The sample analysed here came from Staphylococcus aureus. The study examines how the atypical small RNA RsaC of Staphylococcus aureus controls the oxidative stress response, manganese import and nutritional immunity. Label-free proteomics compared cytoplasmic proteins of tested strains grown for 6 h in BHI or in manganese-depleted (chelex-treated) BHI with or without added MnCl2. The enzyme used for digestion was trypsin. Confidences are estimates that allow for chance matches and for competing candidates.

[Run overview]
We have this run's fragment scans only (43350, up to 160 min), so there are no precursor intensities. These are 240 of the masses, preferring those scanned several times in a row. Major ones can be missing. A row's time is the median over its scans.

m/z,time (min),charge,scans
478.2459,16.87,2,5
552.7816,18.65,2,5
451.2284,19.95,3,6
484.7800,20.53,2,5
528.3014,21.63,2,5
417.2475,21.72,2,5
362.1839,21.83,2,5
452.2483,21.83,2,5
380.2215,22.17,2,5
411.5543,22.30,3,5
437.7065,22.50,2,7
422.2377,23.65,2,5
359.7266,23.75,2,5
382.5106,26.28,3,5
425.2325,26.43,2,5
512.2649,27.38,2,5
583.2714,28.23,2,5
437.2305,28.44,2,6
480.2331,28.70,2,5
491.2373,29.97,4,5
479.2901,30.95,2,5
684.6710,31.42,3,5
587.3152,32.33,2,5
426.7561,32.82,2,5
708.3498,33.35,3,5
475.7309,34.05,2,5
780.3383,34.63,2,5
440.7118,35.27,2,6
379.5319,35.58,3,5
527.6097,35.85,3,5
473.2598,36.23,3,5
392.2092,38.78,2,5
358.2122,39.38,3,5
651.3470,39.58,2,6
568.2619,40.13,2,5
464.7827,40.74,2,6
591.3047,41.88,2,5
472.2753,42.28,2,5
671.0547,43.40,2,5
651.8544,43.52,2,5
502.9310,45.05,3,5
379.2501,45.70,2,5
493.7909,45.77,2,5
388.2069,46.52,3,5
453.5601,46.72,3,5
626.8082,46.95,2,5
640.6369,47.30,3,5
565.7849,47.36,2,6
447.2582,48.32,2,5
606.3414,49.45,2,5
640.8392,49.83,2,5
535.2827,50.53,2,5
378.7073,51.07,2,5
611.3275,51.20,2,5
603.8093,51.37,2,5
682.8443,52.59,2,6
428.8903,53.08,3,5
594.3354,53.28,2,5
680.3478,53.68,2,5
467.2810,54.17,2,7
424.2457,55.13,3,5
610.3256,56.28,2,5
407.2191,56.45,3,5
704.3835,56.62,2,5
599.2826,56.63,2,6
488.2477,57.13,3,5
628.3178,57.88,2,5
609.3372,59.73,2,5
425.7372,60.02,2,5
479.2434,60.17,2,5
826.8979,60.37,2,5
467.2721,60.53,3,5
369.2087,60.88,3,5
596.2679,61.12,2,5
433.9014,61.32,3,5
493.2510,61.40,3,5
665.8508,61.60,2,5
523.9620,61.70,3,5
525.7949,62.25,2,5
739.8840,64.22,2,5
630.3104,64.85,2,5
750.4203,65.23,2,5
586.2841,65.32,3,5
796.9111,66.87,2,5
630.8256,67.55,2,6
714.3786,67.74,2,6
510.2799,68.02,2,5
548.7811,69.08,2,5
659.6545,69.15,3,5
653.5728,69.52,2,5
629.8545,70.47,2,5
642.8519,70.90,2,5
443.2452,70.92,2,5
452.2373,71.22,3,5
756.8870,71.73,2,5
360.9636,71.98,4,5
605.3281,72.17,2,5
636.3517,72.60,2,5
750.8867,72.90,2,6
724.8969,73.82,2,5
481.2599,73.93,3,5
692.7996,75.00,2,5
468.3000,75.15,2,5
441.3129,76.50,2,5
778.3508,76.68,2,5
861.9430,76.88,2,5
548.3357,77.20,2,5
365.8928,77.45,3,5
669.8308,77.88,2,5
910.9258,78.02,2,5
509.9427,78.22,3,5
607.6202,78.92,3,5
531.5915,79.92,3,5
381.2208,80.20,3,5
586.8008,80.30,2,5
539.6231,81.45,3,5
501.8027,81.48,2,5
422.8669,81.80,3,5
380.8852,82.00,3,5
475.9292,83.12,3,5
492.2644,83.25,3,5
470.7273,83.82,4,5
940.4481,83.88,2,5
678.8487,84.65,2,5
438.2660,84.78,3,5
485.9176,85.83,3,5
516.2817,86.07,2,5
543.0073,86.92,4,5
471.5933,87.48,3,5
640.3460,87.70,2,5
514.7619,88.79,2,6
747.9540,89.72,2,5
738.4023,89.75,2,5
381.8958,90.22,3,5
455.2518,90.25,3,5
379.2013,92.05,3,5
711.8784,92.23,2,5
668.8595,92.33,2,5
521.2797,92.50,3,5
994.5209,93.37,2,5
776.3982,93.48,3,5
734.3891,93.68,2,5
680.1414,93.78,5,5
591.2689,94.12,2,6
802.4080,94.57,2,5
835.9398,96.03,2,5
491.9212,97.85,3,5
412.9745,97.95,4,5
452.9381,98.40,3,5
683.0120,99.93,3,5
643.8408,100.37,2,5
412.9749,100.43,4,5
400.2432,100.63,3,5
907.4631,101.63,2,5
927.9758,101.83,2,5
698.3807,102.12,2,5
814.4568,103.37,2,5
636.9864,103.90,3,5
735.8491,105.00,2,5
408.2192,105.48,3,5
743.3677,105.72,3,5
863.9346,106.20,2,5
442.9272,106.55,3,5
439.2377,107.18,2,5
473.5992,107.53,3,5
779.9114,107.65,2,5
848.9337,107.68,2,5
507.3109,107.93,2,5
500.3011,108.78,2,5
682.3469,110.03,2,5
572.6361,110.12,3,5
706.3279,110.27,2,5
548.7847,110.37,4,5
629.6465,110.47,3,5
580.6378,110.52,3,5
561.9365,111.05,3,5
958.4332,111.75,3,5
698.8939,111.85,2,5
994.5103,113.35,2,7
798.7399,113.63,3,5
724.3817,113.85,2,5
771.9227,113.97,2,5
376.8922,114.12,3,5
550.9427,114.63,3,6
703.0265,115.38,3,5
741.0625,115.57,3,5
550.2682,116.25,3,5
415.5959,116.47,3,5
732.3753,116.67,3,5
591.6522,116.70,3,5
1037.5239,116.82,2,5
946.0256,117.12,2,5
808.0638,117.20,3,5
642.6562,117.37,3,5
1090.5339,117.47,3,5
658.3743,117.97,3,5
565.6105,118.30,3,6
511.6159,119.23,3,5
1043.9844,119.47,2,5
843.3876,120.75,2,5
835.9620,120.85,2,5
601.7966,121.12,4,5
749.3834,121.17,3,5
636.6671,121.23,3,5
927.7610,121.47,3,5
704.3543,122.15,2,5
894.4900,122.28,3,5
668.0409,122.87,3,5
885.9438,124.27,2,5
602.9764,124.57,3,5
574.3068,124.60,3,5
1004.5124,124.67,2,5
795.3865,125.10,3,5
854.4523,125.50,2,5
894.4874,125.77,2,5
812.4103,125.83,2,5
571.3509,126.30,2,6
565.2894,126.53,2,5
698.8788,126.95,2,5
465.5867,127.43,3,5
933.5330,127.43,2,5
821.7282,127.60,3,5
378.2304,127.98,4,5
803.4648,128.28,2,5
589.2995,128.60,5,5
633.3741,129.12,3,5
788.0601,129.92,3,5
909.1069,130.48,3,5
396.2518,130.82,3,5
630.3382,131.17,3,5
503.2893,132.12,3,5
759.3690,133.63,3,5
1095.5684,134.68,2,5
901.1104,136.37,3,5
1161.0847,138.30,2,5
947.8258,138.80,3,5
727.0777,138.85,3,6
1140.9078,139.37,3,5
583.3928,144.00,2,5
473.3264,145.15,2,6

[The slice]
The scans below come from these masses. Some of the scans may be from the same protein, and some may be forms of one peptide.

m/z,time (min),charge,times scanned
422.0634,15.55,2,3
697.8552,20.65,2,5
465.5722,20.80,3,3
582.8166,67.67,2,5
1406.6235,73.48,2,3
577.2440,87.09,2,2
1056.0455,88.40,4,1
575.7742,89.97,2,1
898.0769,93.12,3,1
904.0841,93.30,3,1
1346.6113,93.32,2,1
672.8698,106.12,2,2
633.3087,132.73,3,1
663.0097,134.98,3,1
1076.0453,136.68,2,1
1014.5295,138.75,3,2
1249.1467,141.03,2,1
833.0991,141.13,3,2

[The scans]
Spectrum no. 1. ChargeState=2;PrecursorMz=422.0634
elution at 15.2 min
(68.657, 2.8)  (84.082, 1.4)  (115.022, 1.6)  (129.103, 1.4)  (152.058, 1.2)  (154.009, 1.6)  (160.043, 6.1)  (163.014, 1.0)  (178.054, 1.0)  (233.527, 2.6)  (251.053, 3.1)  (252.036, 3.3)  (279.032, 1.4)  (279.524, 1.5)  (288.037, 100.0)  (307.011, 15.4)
Assigned peaks: no ion series assigned
Top hit: no confident match

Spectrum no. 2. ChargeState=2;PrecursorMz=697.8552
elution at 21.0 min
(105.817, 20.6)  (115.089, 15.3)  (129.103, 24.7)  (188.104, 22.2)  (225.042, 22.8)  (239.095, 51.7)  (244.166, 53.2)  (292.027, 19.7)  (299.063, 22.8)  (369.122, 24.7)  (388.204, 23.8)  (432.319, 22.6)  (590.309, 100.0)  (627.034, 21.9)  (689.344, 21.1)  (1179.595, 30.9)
Assigned peaks:
590.31,y10^2
244.17,y2
1179.60,y10
129.10,y1-18
188.10,a2
689.34,p-17^2
Top hit: NTPQHETQSKPK
Estimated probability: 60%
From: succinate dehydrogenase (sdhB, A0A0H3JZ09), if the peptide is right

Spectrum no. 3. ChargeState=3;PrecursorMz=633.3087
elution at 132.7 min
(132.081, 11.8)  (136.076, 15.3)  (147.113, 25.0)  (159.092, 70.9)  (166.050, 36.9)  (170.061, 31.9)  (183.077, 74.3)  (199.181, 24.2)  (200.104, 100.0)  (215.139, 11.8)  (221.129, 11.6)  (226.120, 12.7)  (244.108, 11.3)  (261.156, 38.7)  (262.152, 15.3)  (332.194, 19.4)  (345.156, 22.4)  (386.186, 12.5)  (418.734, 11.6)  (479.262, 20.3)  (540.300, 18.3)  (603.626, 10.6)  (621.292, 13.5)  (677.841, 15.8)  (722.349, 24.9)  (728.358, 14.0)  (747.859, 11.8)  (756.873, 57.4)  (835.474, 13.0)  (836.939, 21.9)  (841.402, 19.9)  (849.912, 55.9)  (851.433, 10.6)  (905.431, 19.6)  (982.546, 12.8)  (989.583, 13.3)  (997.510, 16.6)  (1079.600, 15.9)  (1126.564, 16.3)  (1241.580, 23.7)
Assigned peaks:
200.10,b2
183.08,b2-17
159.09,imm. W
756.87,y13^2
849.91,y14^2
261.16,y2
147.11,y1
722.35,y6
1241.58,y10
345.16,int. WGT
479.26,y4
841.40,y14-17^2
905.43,y15-17^2
332.19,y3
997.51,y8
1126.56,y9
677.84,y11^2
728.36,y12^2
621.29,y10^2
386.19,b3
215.14,int. TL
747.86,y13-18^2
244.11,int. WG
Top hit: AQWGTLDEFKNEFANK
Estimated probability: 99%
From: Superoxide dismutase [Mn/Fe] 2 (sodM, P66830)

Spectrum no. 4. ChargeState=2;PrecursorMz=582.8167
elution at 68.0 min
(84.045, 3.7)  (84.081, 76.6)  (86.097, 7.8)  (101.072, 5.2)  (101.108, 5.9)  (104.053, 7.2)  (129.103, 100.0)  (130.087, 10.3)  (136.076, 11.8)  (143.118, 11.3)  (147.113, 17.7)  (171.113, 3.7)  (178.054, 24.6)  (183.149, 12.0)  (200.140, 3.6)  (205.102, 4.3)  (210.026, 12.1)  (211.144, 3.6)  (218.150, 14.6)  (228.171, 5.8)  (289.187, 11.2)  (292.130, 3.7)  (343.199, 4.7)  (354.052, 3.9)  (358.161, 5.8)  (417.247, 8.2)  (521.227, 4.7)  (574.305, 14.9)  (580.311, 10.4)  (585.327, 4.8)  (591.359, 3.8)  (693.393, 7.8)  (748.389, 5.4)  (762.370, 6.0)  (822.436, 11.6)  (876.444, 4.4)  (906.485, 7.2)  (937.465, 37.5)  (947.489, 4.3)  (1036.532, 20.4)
Assigned peaks:
129.10,y1-18
84.08,imm. K-17
937.47,y8
1036.53,y9
147.11,y1
574.31,p-17^2
218.15,y2
136.08,imm. Y
822.44,y7
289.19,y3
580.31,y5
130.09,y1-17
417.25,y4
693.39,y6
86.10,imm. L/I
101.11,a1
228.17,b2
358.16,int. DEL
748.39,b6
101.07,imm. Q
585.33,b5
521.23,int. DELY
343.20,b3
876.44,b7
947.49,b8
292.13,int. YQ
84.05,imm. E-18
200.14,y2-18
211.14,b2-17
Top hit: KVDELYQAAK
Estimated probability: 99%
From: Superoxide dismutase [Mn/Fe] 2 (sodM, P66830)

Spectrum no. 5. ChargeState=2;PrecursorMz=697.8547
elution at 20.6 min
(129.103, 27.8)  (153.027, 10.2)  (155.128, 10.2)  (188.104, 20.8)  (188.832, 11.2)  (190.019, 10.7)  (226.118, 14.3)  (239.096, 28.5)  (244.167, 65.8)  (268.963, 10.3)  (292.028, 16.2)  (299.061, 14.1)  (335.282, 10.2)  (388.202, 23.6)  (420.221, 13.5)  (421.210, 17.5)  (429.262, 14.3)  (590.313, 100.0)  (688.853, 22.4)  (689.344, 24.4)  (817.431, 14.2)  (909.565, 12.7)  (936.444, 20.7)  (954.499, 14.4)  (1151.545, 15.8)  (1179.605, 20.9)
Assigned peaks:
590.31,y10^2
244.17,y2
129.10,y1-18
689.34,p-17^2
688.85,p-18^2
1179.61,y10
188.10,a2
1151.55,b10
954.50,y8
226.12,int. PQ
817.43,y7
Top hit: NTPQHETQSKPK
Estimated probability: 90%
From: succinate dehydrogenase (sdhB, A0A0H3JZ09)

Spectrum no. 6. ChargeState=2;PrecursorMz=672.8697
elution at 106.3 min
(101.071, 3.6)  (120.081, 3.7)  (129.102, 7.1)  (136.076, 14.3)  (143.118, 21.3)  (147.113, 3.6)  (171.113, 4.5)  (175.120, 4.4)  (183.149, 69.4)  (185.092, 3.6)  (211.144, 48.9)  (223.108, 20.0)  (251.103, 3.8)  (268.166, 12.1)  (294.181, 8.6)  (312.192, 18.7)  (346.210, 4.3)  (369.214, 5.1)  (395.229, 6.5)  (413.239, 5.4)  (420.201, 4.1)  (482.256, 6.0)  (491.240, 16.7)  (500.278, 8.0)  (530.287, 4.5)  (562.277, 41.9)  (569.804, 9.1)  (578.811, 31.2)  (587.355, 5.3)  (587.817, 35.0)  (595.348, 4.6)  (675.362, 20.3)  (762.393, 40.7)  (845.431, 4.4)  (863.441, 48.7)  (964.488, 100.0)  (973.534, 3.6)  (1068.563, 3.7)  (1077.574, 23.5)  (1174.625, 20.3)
Assigned peaks:
964.49,y9
183.15,int. IP-28
211.14,int. IP
863.44,y8
562.28,y5
762.39,y7
587.82,y11^2
578.81,y11-18^2
1077.57,y10
143.12,a2
675.36,y6
1174.63,y11
312.19,int. PLT
491.24,y4
268.17,b3
294.18,int. PLT-18
413.24,int. PLTT
530.29,y10-18^2
171.11,b2
175.12,y1
845.43,y8-18
420.20,y3
Top hit: GIPLTTSIAAMNR
Estimated probability: 99%
From: succinate dehydrogenase (sdhB, A0A0H3JZ09)

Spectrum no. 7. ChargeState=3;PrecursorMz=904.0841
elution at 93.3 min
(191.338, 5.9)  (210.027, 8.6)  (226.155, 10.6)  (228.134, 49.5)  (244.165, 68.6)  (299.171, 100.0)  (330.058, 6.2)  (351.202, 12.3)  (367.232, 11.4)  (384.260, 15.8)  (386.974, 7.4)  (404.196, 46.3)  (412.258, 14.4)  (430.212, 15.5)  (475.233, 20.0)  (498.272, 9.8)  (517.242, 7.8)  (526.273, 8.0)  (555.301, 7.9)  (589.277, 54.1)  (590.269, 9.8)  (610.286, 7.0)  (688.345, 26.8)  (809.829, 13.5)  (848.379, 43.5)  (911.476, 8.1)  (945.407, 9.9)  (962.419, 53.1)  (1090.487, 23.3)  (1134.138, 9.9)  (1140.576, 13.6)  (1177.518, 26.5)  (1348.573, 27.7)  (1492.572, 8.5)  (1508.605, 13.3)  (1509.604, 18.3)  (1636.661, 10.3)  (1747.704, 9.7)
Assigned peaks:
299.17,b3
244.17,y2
589.28,y5
962.42,y8
228.13,b2
404.20,y3
848.38,y7
1348.57,y12
688.35,y6
1177.52,y10
1090.49,y9
475.23,y4
1509.60,y13 iso1
384.26,a4
412.26,b4
809.83,y14-18^2
1508.61,y13
226.16,y2-18
1636.66,y14
1747.70,y15-17
Top hit: LNALM(ox)GTGGLQQC(cam)GNSQNC(cam)VNAC(cam)PK as its M+2 isotope
Estimated probability: 90%
From: succinate dehydrogenase (sdhB, A0A0H3JZ09)

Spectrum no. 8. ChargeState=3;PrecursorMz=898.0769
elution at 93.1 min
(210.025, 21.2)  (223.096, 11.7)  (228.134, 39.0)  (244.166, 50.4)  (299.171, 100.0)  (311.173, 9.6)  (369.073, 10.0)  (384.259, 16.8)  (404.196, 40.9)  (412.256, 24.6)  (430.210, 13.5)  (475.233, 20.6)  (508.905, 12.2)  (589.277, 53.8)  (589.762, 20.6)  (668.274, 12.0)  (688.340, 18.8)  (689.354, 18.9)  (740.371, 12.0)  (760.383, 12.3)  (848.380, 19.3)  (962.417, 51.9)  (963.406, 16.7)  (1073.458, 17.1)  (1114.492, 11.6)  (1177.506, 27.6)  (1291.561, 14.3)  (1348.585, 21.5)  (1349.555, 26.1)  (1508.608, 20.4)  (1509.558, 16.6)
Assigned peaks:
299.17,b3
589.28,y5
962.42,y8
244.17,y2
404.20,y3
228.13,b2
1177.51,y10
412.26,b4
1348.59,y12
475.23,y4
1508.61,y13
848.38,y7
688.34,y6
1073.46,y9-17
384.26,a4
1291.56,y11
430.21,int. NALM
740.37,b8-18
Top hit: LNALMGTGGLQQC(cam)GNSQNC(cam)VNAC(cam)PK
Estimated probability: 99%
From: succinate dehydrogenase (sdhB, A0A0H3JZ09)

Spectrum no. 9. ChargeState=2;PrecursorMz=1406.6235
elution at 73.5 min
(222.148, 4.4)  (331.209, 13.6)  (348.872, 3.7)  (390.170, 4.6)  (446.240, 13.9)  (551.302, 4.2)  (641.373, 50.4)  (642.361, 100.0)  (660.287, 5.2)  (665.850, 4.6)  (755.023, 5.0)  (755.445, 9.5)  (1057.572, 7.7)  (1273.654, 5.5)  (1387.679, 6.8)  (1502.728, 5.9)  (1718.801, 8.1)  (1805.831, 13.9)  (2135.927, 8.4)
Assigned peaks: no ion series assigned
Top hit: no reliable match

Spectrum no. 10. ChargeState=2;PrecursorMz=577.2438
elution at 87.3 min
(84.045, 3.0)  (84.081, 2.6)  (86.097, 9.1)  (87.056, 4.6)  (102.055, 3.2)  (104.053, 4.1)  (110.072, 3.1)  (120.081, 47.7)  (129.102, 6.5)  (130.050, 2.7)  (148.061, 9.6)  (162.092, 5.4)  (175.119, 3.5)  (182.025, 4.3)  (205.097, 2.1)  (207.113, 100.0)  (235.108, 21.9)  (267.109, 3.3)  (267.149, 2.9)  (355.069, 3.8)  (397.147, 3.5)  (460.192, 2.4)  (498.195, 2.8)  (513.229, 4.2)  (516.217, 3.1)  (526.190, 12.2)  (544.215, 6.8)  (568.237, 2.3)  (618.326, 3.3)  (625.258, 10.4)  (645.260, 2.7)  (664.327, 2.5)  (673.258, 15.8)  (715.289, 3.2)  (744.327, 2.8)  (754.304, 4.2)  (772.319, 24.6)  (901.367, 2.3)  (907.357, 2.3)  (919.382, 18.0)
Assigned peaks:
207.11,a2
120.08,imm. F
772.32,y7
235.11,b2
919.38,y8
148.06,y1
513.23,y4
754.30,y7-18
397.15,int. GSDH
267.11,int. HE
715.29,y6
102.06,imm. E
110.07,imm. H
84.05,imm. E-18
130.05,y1-18
460.19,y8^2
901.37,y8-18
568.24,p-18^2
907.36,b8
205.10,int. FG
Top hit: SFFGSDHEVE
Estimated probability: 99%
From: succinate dehydrogenase (sdhB, A0A0H3JZ09)

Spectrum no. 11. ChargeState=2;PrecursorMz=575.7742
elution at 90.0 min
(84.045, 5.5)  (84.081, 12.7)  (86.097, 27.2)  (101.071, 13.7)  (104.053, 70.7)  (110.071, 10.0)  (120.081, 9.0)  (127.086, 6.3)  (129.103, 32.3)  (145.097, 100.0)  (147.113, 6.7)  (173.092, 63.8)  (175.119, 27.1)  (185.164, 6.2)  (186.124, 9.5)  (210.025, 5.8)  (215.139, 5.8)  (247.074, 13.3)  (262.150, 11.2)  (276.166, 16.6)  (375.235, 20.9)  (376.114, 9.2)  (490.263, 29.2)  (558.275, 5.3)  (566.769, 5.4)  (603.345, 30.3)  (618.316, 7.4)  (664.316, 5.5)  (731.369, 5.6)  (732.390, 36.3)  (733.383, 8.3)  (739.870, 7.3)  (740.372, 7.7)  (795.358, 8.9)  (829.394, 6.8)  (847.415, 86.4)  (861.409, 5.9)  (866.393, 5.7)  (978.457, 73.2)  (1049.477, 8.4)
Assigned peaks:
145.10,a2
847.42,y7
978.46,y8
104.05,imm. M
173.09,b2
732.39,y6
603.35,y5
490.26,y4
86.10,imm. L/I
175.12,y1
375.24,y3
247.07,int. MD
262.15,y2
376.11,int. MDE
84.05,imm. E-18
566.77,p-18^2
Top hit: TAMDELDLSR
Estimated probability: 99%
From: HTH-type transcriptional regulator SarX (sarX, Q99VV3)

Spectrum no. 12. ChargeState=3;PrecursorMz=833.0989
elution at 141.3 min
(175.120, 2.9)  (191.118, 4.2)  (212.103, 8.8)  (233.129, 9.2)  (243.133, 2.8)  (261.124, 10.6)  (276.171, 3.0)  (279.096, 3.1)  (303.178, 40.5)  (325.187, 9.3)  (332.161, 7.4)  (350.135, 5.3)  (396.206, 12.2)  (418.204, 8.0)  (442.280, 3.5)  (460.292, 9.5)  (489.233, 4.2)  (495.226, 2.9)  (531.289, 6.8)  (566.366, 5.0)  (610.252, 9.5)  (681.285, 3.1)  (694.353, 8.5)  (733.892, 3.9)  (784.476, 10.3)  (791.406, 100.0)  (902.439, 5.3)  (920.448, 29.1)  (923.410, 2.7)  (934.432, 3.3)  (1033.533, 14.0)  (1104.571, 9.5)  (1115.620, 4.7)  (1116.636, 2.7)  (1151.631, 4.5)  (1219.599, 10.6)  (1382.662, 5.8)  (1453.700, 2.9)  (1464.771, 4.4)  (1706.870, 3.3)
Assigned peaks:
791.41,y6
303.18,y2
920.45,y7
1033.53,y8
396.21,y6^2
261.12,int. PY
1219.60,y10
784.48,b7
1104.57,y9
610.25,int. PYAYD
460.29,b4
325.19,int. LPN
233.13,int. PY-28
212.10,int. PN
694.35,y5
418.20,y3
332.16,int. PYA
531.29,y4
1382.66,y11
350.14,int. AYD
902.44,y7-18
1115.62,b10
191.12,a2
489.23,int. PYID
442.28,b4-18
1706.87,b15
681.29,int. PYAYDA
279.10,int. YD
276.17,int. FK
495.23,int. PYAY
175.12,y1
1453.70,y12
243.13,int. LE
Top hit: AFKLPNLPYAYDALEPYIDQR
Estimated probability: 99%
From: Superoxide dismutase [Mn/Fe] 2 (sodM, P66830)

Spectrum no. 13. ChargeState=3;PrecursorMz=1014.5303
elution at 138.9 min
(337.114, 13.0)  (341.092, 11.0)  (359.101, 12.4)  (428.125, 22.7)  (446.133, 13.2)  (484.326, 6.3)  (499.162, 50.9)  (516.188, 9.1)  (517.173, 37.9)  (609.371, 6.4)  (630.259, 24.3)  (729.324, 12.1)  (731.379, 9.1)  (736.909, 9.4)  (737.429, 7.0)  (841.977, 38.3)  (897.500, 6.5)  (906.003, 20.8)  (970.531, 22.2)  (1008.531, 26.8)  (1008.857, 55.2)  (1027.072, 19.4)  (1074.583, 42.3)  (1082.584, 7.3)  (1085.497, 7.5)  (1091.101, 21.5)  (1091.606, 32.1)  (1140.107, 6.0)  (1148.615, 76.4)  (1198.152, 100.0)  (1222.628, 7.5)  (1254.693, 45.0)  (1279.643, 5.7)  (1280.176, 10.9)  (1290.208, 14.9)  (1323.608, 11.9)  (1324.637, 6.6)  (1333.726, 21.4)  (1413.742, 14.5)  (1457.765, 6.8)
Assigned peaks:
1198.15,y20^2
1148.62,y19^2
1008.86,p-17^3
1254.69,y21^2
1074.58,y9
841.98,y14^2
517.17,b5-17
1091.61,y18^2 iso1
1008.53,p-18^3
630.26,b6-17
970.53,y16^2
1091.10,y18^2
1333.73,y23^2
906.00,y15^2
1027.07,y17^2
1290.21,y22^2
1413.74,y24^2
446.13,b4-17
359.10,b3-17
729.32,b7-17
736.91,y12^2
516.19,b5-18
1085.50,b10-17
1082.58,y18-17^2
897.50,y15-17^2
609.37,int. PIRLE
484.33,y4
1140.11,y19-17^2
Top hit: QSC(cam)SAIVDQLEQPIRLEPMNTFPVIR
Estimated probability: 90%
From: succinate dehydrogenase (sdhB, A0A0H3JZ09)

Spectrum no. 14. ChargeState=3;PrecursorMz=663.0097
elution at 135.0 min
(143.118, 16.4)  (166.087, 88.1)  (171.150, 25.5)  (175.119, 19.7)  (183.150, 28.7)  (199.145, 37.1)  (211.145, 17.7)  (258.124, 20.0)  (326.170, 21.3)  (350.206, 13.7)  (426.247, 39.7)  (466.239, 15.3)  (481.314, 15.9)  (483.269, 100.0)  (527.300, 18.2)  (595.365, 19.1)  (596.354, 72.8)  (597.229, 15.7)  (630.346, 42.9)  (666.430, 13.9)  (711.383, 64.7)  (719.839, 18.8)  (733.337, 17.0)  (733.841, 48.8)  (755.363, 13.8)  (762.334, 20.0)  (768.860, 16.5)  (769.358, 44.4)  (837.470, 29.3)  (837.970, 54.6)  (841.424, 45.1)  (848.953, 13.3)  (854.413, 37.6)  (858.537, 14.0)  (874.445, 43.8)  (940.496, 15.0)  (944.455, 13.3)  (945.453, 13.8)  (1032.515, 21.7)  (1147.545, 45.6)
Assigned peaks:
483.27,y5
596.35,y6
711.38,y7
1147.55,y11
874.45,y8
630.35,b5
426.25,y4
1032.52,y10
326.17,int. PID
175.12,y1
466.24,y5-17
Top hit: MKAWIPIDGTYDLGPGPR
Estimated probability: 99%
From: succinate dehydrogenase (sdhB, A0A0H3JZ09)
Apparently also in the isolation window: KPAALNMDVTDDGHAIGLF, 3+, precursor 662.33. Ions: y1 166.09, b5 481.31, b8 841.42, b9 940.50, y9 944.46

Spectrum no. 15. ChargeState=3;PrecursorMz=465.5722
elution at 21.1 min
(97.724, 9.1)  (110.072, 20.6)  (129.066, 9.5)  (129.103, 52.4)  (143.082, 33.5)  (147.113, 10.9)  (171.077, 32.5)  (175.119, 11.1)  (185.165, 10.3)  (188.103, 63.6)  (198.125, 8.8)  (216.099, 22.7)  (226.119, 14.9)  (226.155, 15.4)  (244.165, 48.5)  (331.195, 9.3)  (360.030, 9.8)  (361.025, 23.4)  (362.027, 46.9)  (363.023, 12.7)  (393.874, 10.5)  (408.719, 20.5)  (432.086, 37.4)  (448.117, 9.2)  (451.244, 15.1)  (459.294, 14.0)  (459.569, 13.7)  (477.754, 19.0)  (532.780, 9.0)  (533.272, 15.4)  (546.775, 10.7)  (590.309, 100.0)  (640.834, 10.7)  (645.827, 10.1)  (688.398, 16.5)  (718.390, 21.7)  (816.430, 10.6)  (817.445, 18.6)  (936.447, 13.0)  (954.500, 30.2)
The same neutral mass as scan 5, at another charge. The peaks in common include that scan's y2, y7, y8 and y10^2.
Assigned peaks:
590.31,y10^2
188.10,a2
129.10,y1-18
244.17,y2
954.50,y8
216.10,b2
110.07,imm. H
477.75,y8^2
817.45,y7
688.40,y6
226.16,y2-18
533.27,y9-17^2
226.12,int. PQ
459.29,y4
459.57,p-18^3
147.11,y1
640.83,y11^2
393.87,y10^3
532.78,y9-18^2
198.13,int. PQ-28
Top hit: NTPQHETQSKPK
Estimated probability: 99%
From: succinate dehydrogenase (sdhB, A0A0H3JZ09)

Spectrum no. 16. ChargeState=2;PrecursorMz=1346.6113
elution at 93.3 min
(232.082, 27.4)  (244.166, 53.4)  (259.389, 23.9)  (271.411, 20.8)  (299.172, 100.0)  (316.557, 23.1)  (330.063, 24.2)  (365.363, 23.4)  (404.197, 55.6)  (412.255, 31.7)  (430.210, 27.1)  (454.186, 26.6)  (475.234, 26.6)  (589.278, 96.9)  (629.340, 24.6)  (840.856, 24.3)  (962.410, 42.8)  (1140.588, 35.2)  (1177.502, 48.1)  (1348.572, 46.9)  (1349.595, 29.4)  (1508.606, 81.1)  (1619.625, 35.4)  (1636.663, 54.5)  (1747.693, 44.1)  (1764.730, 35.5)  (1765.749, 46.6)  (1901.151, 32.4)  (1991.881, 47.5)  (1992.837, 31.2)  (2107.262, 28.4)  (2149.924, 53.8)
Same neutral mass as scan 8, in a different charge state and at about the same time. Shared peaks include scan 8's y2, y3, y4, y5, y8, y10, y12 and y13.
Assigned peaks:
299.17,b3
589.28,y5
1508.61,y13
404.20,y3
1636.66,y14
2149.92,y20
244.17,y2
1177.50,y10
1348.57,y12
1747.69,y15-17
962.41,y8
1764.73,y15
1619.63,y14-17
412.26,b4
430.21,int. NALM
475.23,y4
Top hit: LNALMGTGGLQQC(cam)GNSQNC(cam)VNAC(cam)PK
Estimated probability: 99%
From: succinate dehydrogenase (sdhB, A0A0H3JZ09)

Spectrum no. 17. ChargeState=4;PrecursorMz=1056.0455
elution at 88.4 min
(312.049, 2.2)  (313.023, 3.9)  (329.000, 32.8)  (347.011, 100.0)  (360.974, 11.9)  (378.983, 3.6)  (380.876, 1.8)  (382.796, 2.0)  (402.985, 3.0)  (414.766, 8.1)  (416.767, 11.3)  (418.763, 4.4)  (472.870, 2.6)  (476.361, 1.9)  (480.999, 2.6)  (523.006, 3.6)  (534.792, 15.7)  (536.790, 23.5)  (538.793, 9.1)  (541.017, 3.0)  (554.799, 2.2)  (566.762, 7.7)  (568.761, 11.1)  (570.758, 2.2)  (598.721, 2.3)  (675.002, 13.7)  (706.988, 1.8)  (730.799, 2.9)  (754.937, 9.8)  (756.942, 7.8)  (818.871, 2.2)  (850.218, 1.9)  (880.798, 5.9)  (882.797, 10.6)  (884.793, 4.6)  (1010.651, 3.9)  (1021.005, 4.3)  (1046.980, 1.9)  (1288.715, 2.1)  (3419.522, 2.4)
Assigned peaks: no ion series assigned
Top hit: no reliable match

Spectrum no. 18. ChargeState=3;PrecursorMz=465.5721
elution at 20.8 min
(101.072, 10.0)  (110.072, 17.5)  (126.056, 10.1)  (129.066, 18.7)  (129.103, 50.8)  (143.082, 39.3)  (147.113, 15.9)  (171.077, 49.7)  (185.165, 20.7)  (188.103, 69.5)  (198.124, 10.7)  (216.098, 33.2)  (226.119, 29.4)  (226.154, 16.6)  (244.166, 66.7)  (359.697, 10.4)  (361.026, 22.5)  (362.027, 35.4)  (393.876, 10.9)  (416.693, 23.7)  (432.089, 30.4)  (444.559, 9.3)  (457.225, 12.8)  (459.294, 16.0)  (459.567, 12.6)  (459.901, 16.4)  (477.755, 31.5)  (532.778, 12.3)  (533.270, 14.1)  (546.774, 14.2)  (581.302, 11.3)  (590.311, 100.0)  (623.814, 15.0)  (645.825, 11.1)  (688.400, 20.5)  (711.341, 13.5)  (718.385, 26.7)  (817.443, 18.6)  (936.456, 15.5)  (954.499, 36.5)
Same precursor as scan 15 and at about the same time. The peaks in common include scan 15's y2, y4, y6, y7, y8, y8^2, y10^2 and y10^3.
Assigned peaks:
590.31,y10^2
188.10,a2
244.17,y2
129.10,y1-18
954.50,y8
216.10,b2
477.76,y8^2
226.12,int. PQ
688.40,y6
817.44,y7
110.07,imm. H
226.15,y2-18
459.90,p-17^3
459.29,y4
147.11,y1
533.27,y9-17^2
459.57,p-18^3
532.78,y9-18^2
581.30,y10-18^2
393.88,y10^3
198.12,int. PQ-28
101.07,imm. Q
Top hit: NTPQHETQSKPK
Estimated probability: 99%
From: succinate dehydrogenase (sdhB, A0A0H3JZ09)

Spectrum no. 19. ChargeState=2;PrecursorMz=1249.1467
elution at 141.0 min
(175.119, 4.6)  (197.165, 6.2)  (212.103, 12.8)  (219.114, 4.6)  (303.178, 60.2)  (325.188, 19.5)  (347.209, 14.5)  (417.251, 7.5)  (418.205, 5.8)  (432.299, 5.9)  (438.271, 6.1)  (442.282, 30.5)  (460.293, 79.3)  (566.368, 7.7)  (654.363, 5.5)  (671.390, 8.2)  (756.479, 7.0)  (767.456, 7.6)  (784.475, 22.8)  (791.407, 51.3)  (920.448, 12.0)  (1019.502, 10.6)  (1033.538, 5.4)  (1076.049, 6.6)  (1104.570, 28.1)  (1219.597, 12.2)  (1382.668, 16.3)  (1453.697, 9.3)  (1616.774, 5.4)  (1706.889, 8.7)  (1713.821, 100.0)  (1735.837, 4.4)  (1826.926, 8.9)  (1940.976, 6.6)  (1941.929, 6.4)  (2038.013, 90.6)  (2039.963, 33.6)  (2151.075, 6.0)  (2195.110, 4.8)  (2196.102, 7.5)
Same neutral mass as scan 12, at another charge and at about the same time. The peaks in common include scan 12's y3, y6, y7, y8, y9, y10, y11 and y12.
Assigned peaks:
1713.82,y14
2038.01,y17
460.29,b4
303.18,y2
791.41,y6
442.28,b4-18
1104.57,y9
784.48,b7
325.19,int. LPN
1382.67,y11
347.21,b3
212.10,int. PN
1219.60,y10
920.45,y7
1019.50,y17^2
1453.70,y12
1706.89,b15
671.39,b6
767.46,b7-17
2196.10,b19 iso1
756.48,a7
1076.05,y18^2
438.27,int. LPNL
2151.08,y18
432.30,a4
418.21,y3
654.36,b6-17
1033.54,y8
1616.77,y13
2195.11,b19
219.11,b2
175.12,y1
Top hit: AFKLPNLPYAYDALEPYIDQR
Estimated probability: 99%
From: Superoxide dismutase [Mn/Fe] 2 (sodM, P66830)

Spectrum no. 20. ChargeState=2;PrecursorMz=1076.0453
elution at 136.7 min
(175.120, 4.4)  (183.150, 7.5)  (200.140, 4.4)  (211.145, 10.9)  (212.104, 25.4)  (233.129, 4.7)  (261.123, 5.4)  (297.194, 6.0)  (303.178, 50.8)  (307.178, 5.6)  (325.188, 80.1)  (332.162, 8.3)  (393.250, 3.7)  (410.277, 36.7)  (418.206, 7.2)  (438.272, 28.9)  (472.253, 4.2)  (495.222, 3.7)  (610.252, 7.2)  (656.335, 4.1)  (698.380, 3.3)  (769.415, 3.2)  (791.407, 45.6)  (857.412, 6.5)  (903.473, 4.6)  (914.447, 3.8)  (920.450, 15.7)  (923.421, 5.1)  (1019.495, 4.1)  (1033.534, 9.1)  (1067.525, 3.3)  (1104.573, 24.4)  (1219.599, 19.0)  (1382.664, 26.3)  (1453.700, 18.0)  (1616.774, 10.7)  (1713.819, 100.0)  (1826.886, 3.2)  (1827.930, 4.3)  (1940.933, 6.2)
Against scan 12, this peptide measures about 346.20 Da lighter. The peaks in common include that scan's y3, y6, y7, y8, y9, y10, y11 and y12. Shifted by that mass: that scan's b7 to 438.27 (b4 here).
Assigned peaks:
1713.82,y14
325.19,b3
303.18,y2
791.41,y6
410.28,a4
438.27,b4
1382.66,y11
212.10,int. PN
1104.57,y9
1219.60,y10
1453.70,y12
920.45,y7
211.15,b2
1616.77,y13
1033.53,y8
332.16,int. PYA
183.15,a2
418.21,y3
610.25,int. PYAYD
857.41,y14^2
1940.93,y16
297.19,a3
307.18,b3-18
261.12,int. PY
233.13,int. PY-28
175.12,y1
1019.50,y17^2
495.22,int. PYAY
1067.53,p-17^2
1826.89,y15
Top hit: LPNLPYAYDALEPYIDQR
Estimated probability: 99%
From: Superoxide dismutase [Mn/Fe] 2 (sodM, P66830)

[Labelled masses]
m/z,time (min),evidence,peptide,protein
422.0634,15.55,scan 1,not assigned,-
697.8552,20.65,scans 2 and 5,NTPQHETQSKPK,sdhB
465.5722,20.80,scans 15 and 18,NTPQHETQSKPK,sdhB
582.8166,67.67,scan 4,KVDELYQAAK,sodM
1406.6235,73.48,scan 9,not assigned,-
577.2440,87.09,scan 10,SFFGSDHEVE,sdhB
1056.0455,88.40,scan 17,not assigned,-
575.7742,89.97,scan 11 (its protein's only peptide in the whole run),TAMDELDLSR,sarX (rests on one peptide)
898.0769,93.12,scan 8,LNALMGTGGLQQC(cam)GNSQNC(cam)VNAC(cam)PK,sdhB
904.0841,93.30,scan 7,LNALM(ox)GTGGLQQC(cam)GNSQNC(cam)VNAC(cam)PK as its M+2 isotope,sdhB
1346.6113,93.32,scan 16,LNALMGTGGLQQC(cam)GNSQNC(cam)VNAC(cam)PK,sdhB
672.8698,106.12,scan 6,GIPLTTSIAAMNR,sdhB
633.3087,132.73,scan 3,AQWGTLDEFKNEFANK,sodM
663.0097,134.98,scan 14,MKAWIPIDGTYDLGPGPR,sdhB
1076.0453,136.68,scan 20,LPNLPYAYDALEPYIDQR,sodM
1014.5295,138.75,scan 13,QSC(cam)SAIVDQLEQPIRLEPMNTFPVIR,sdhB
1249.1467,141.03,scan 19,AFKLPNLPYAYDALEPYIDQR,sodM
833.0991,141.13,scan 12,AFKLPNLPYAYDALEPYIDQR,sodM

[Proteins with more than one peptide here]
- Scans 3, 4, 12, 19 and 20: 4 peptides of Superoxide dismutase [Mn/Fe] 2 (sodM, P66830). These scans cover residues 2-22, 104-119 and 190-199 of its 199 residues.
- Scans 5, 6, 7, 8, 10, 13, 14, 15, 16 and 18: 6 peptides of succinate dehydrogenase (sdhB, A0A0H3JZ09). These scans cover residues 8-19, 98-123, 139-156, 216-253 and 262-271 of its 271 residues. Scan 2 may belong here too.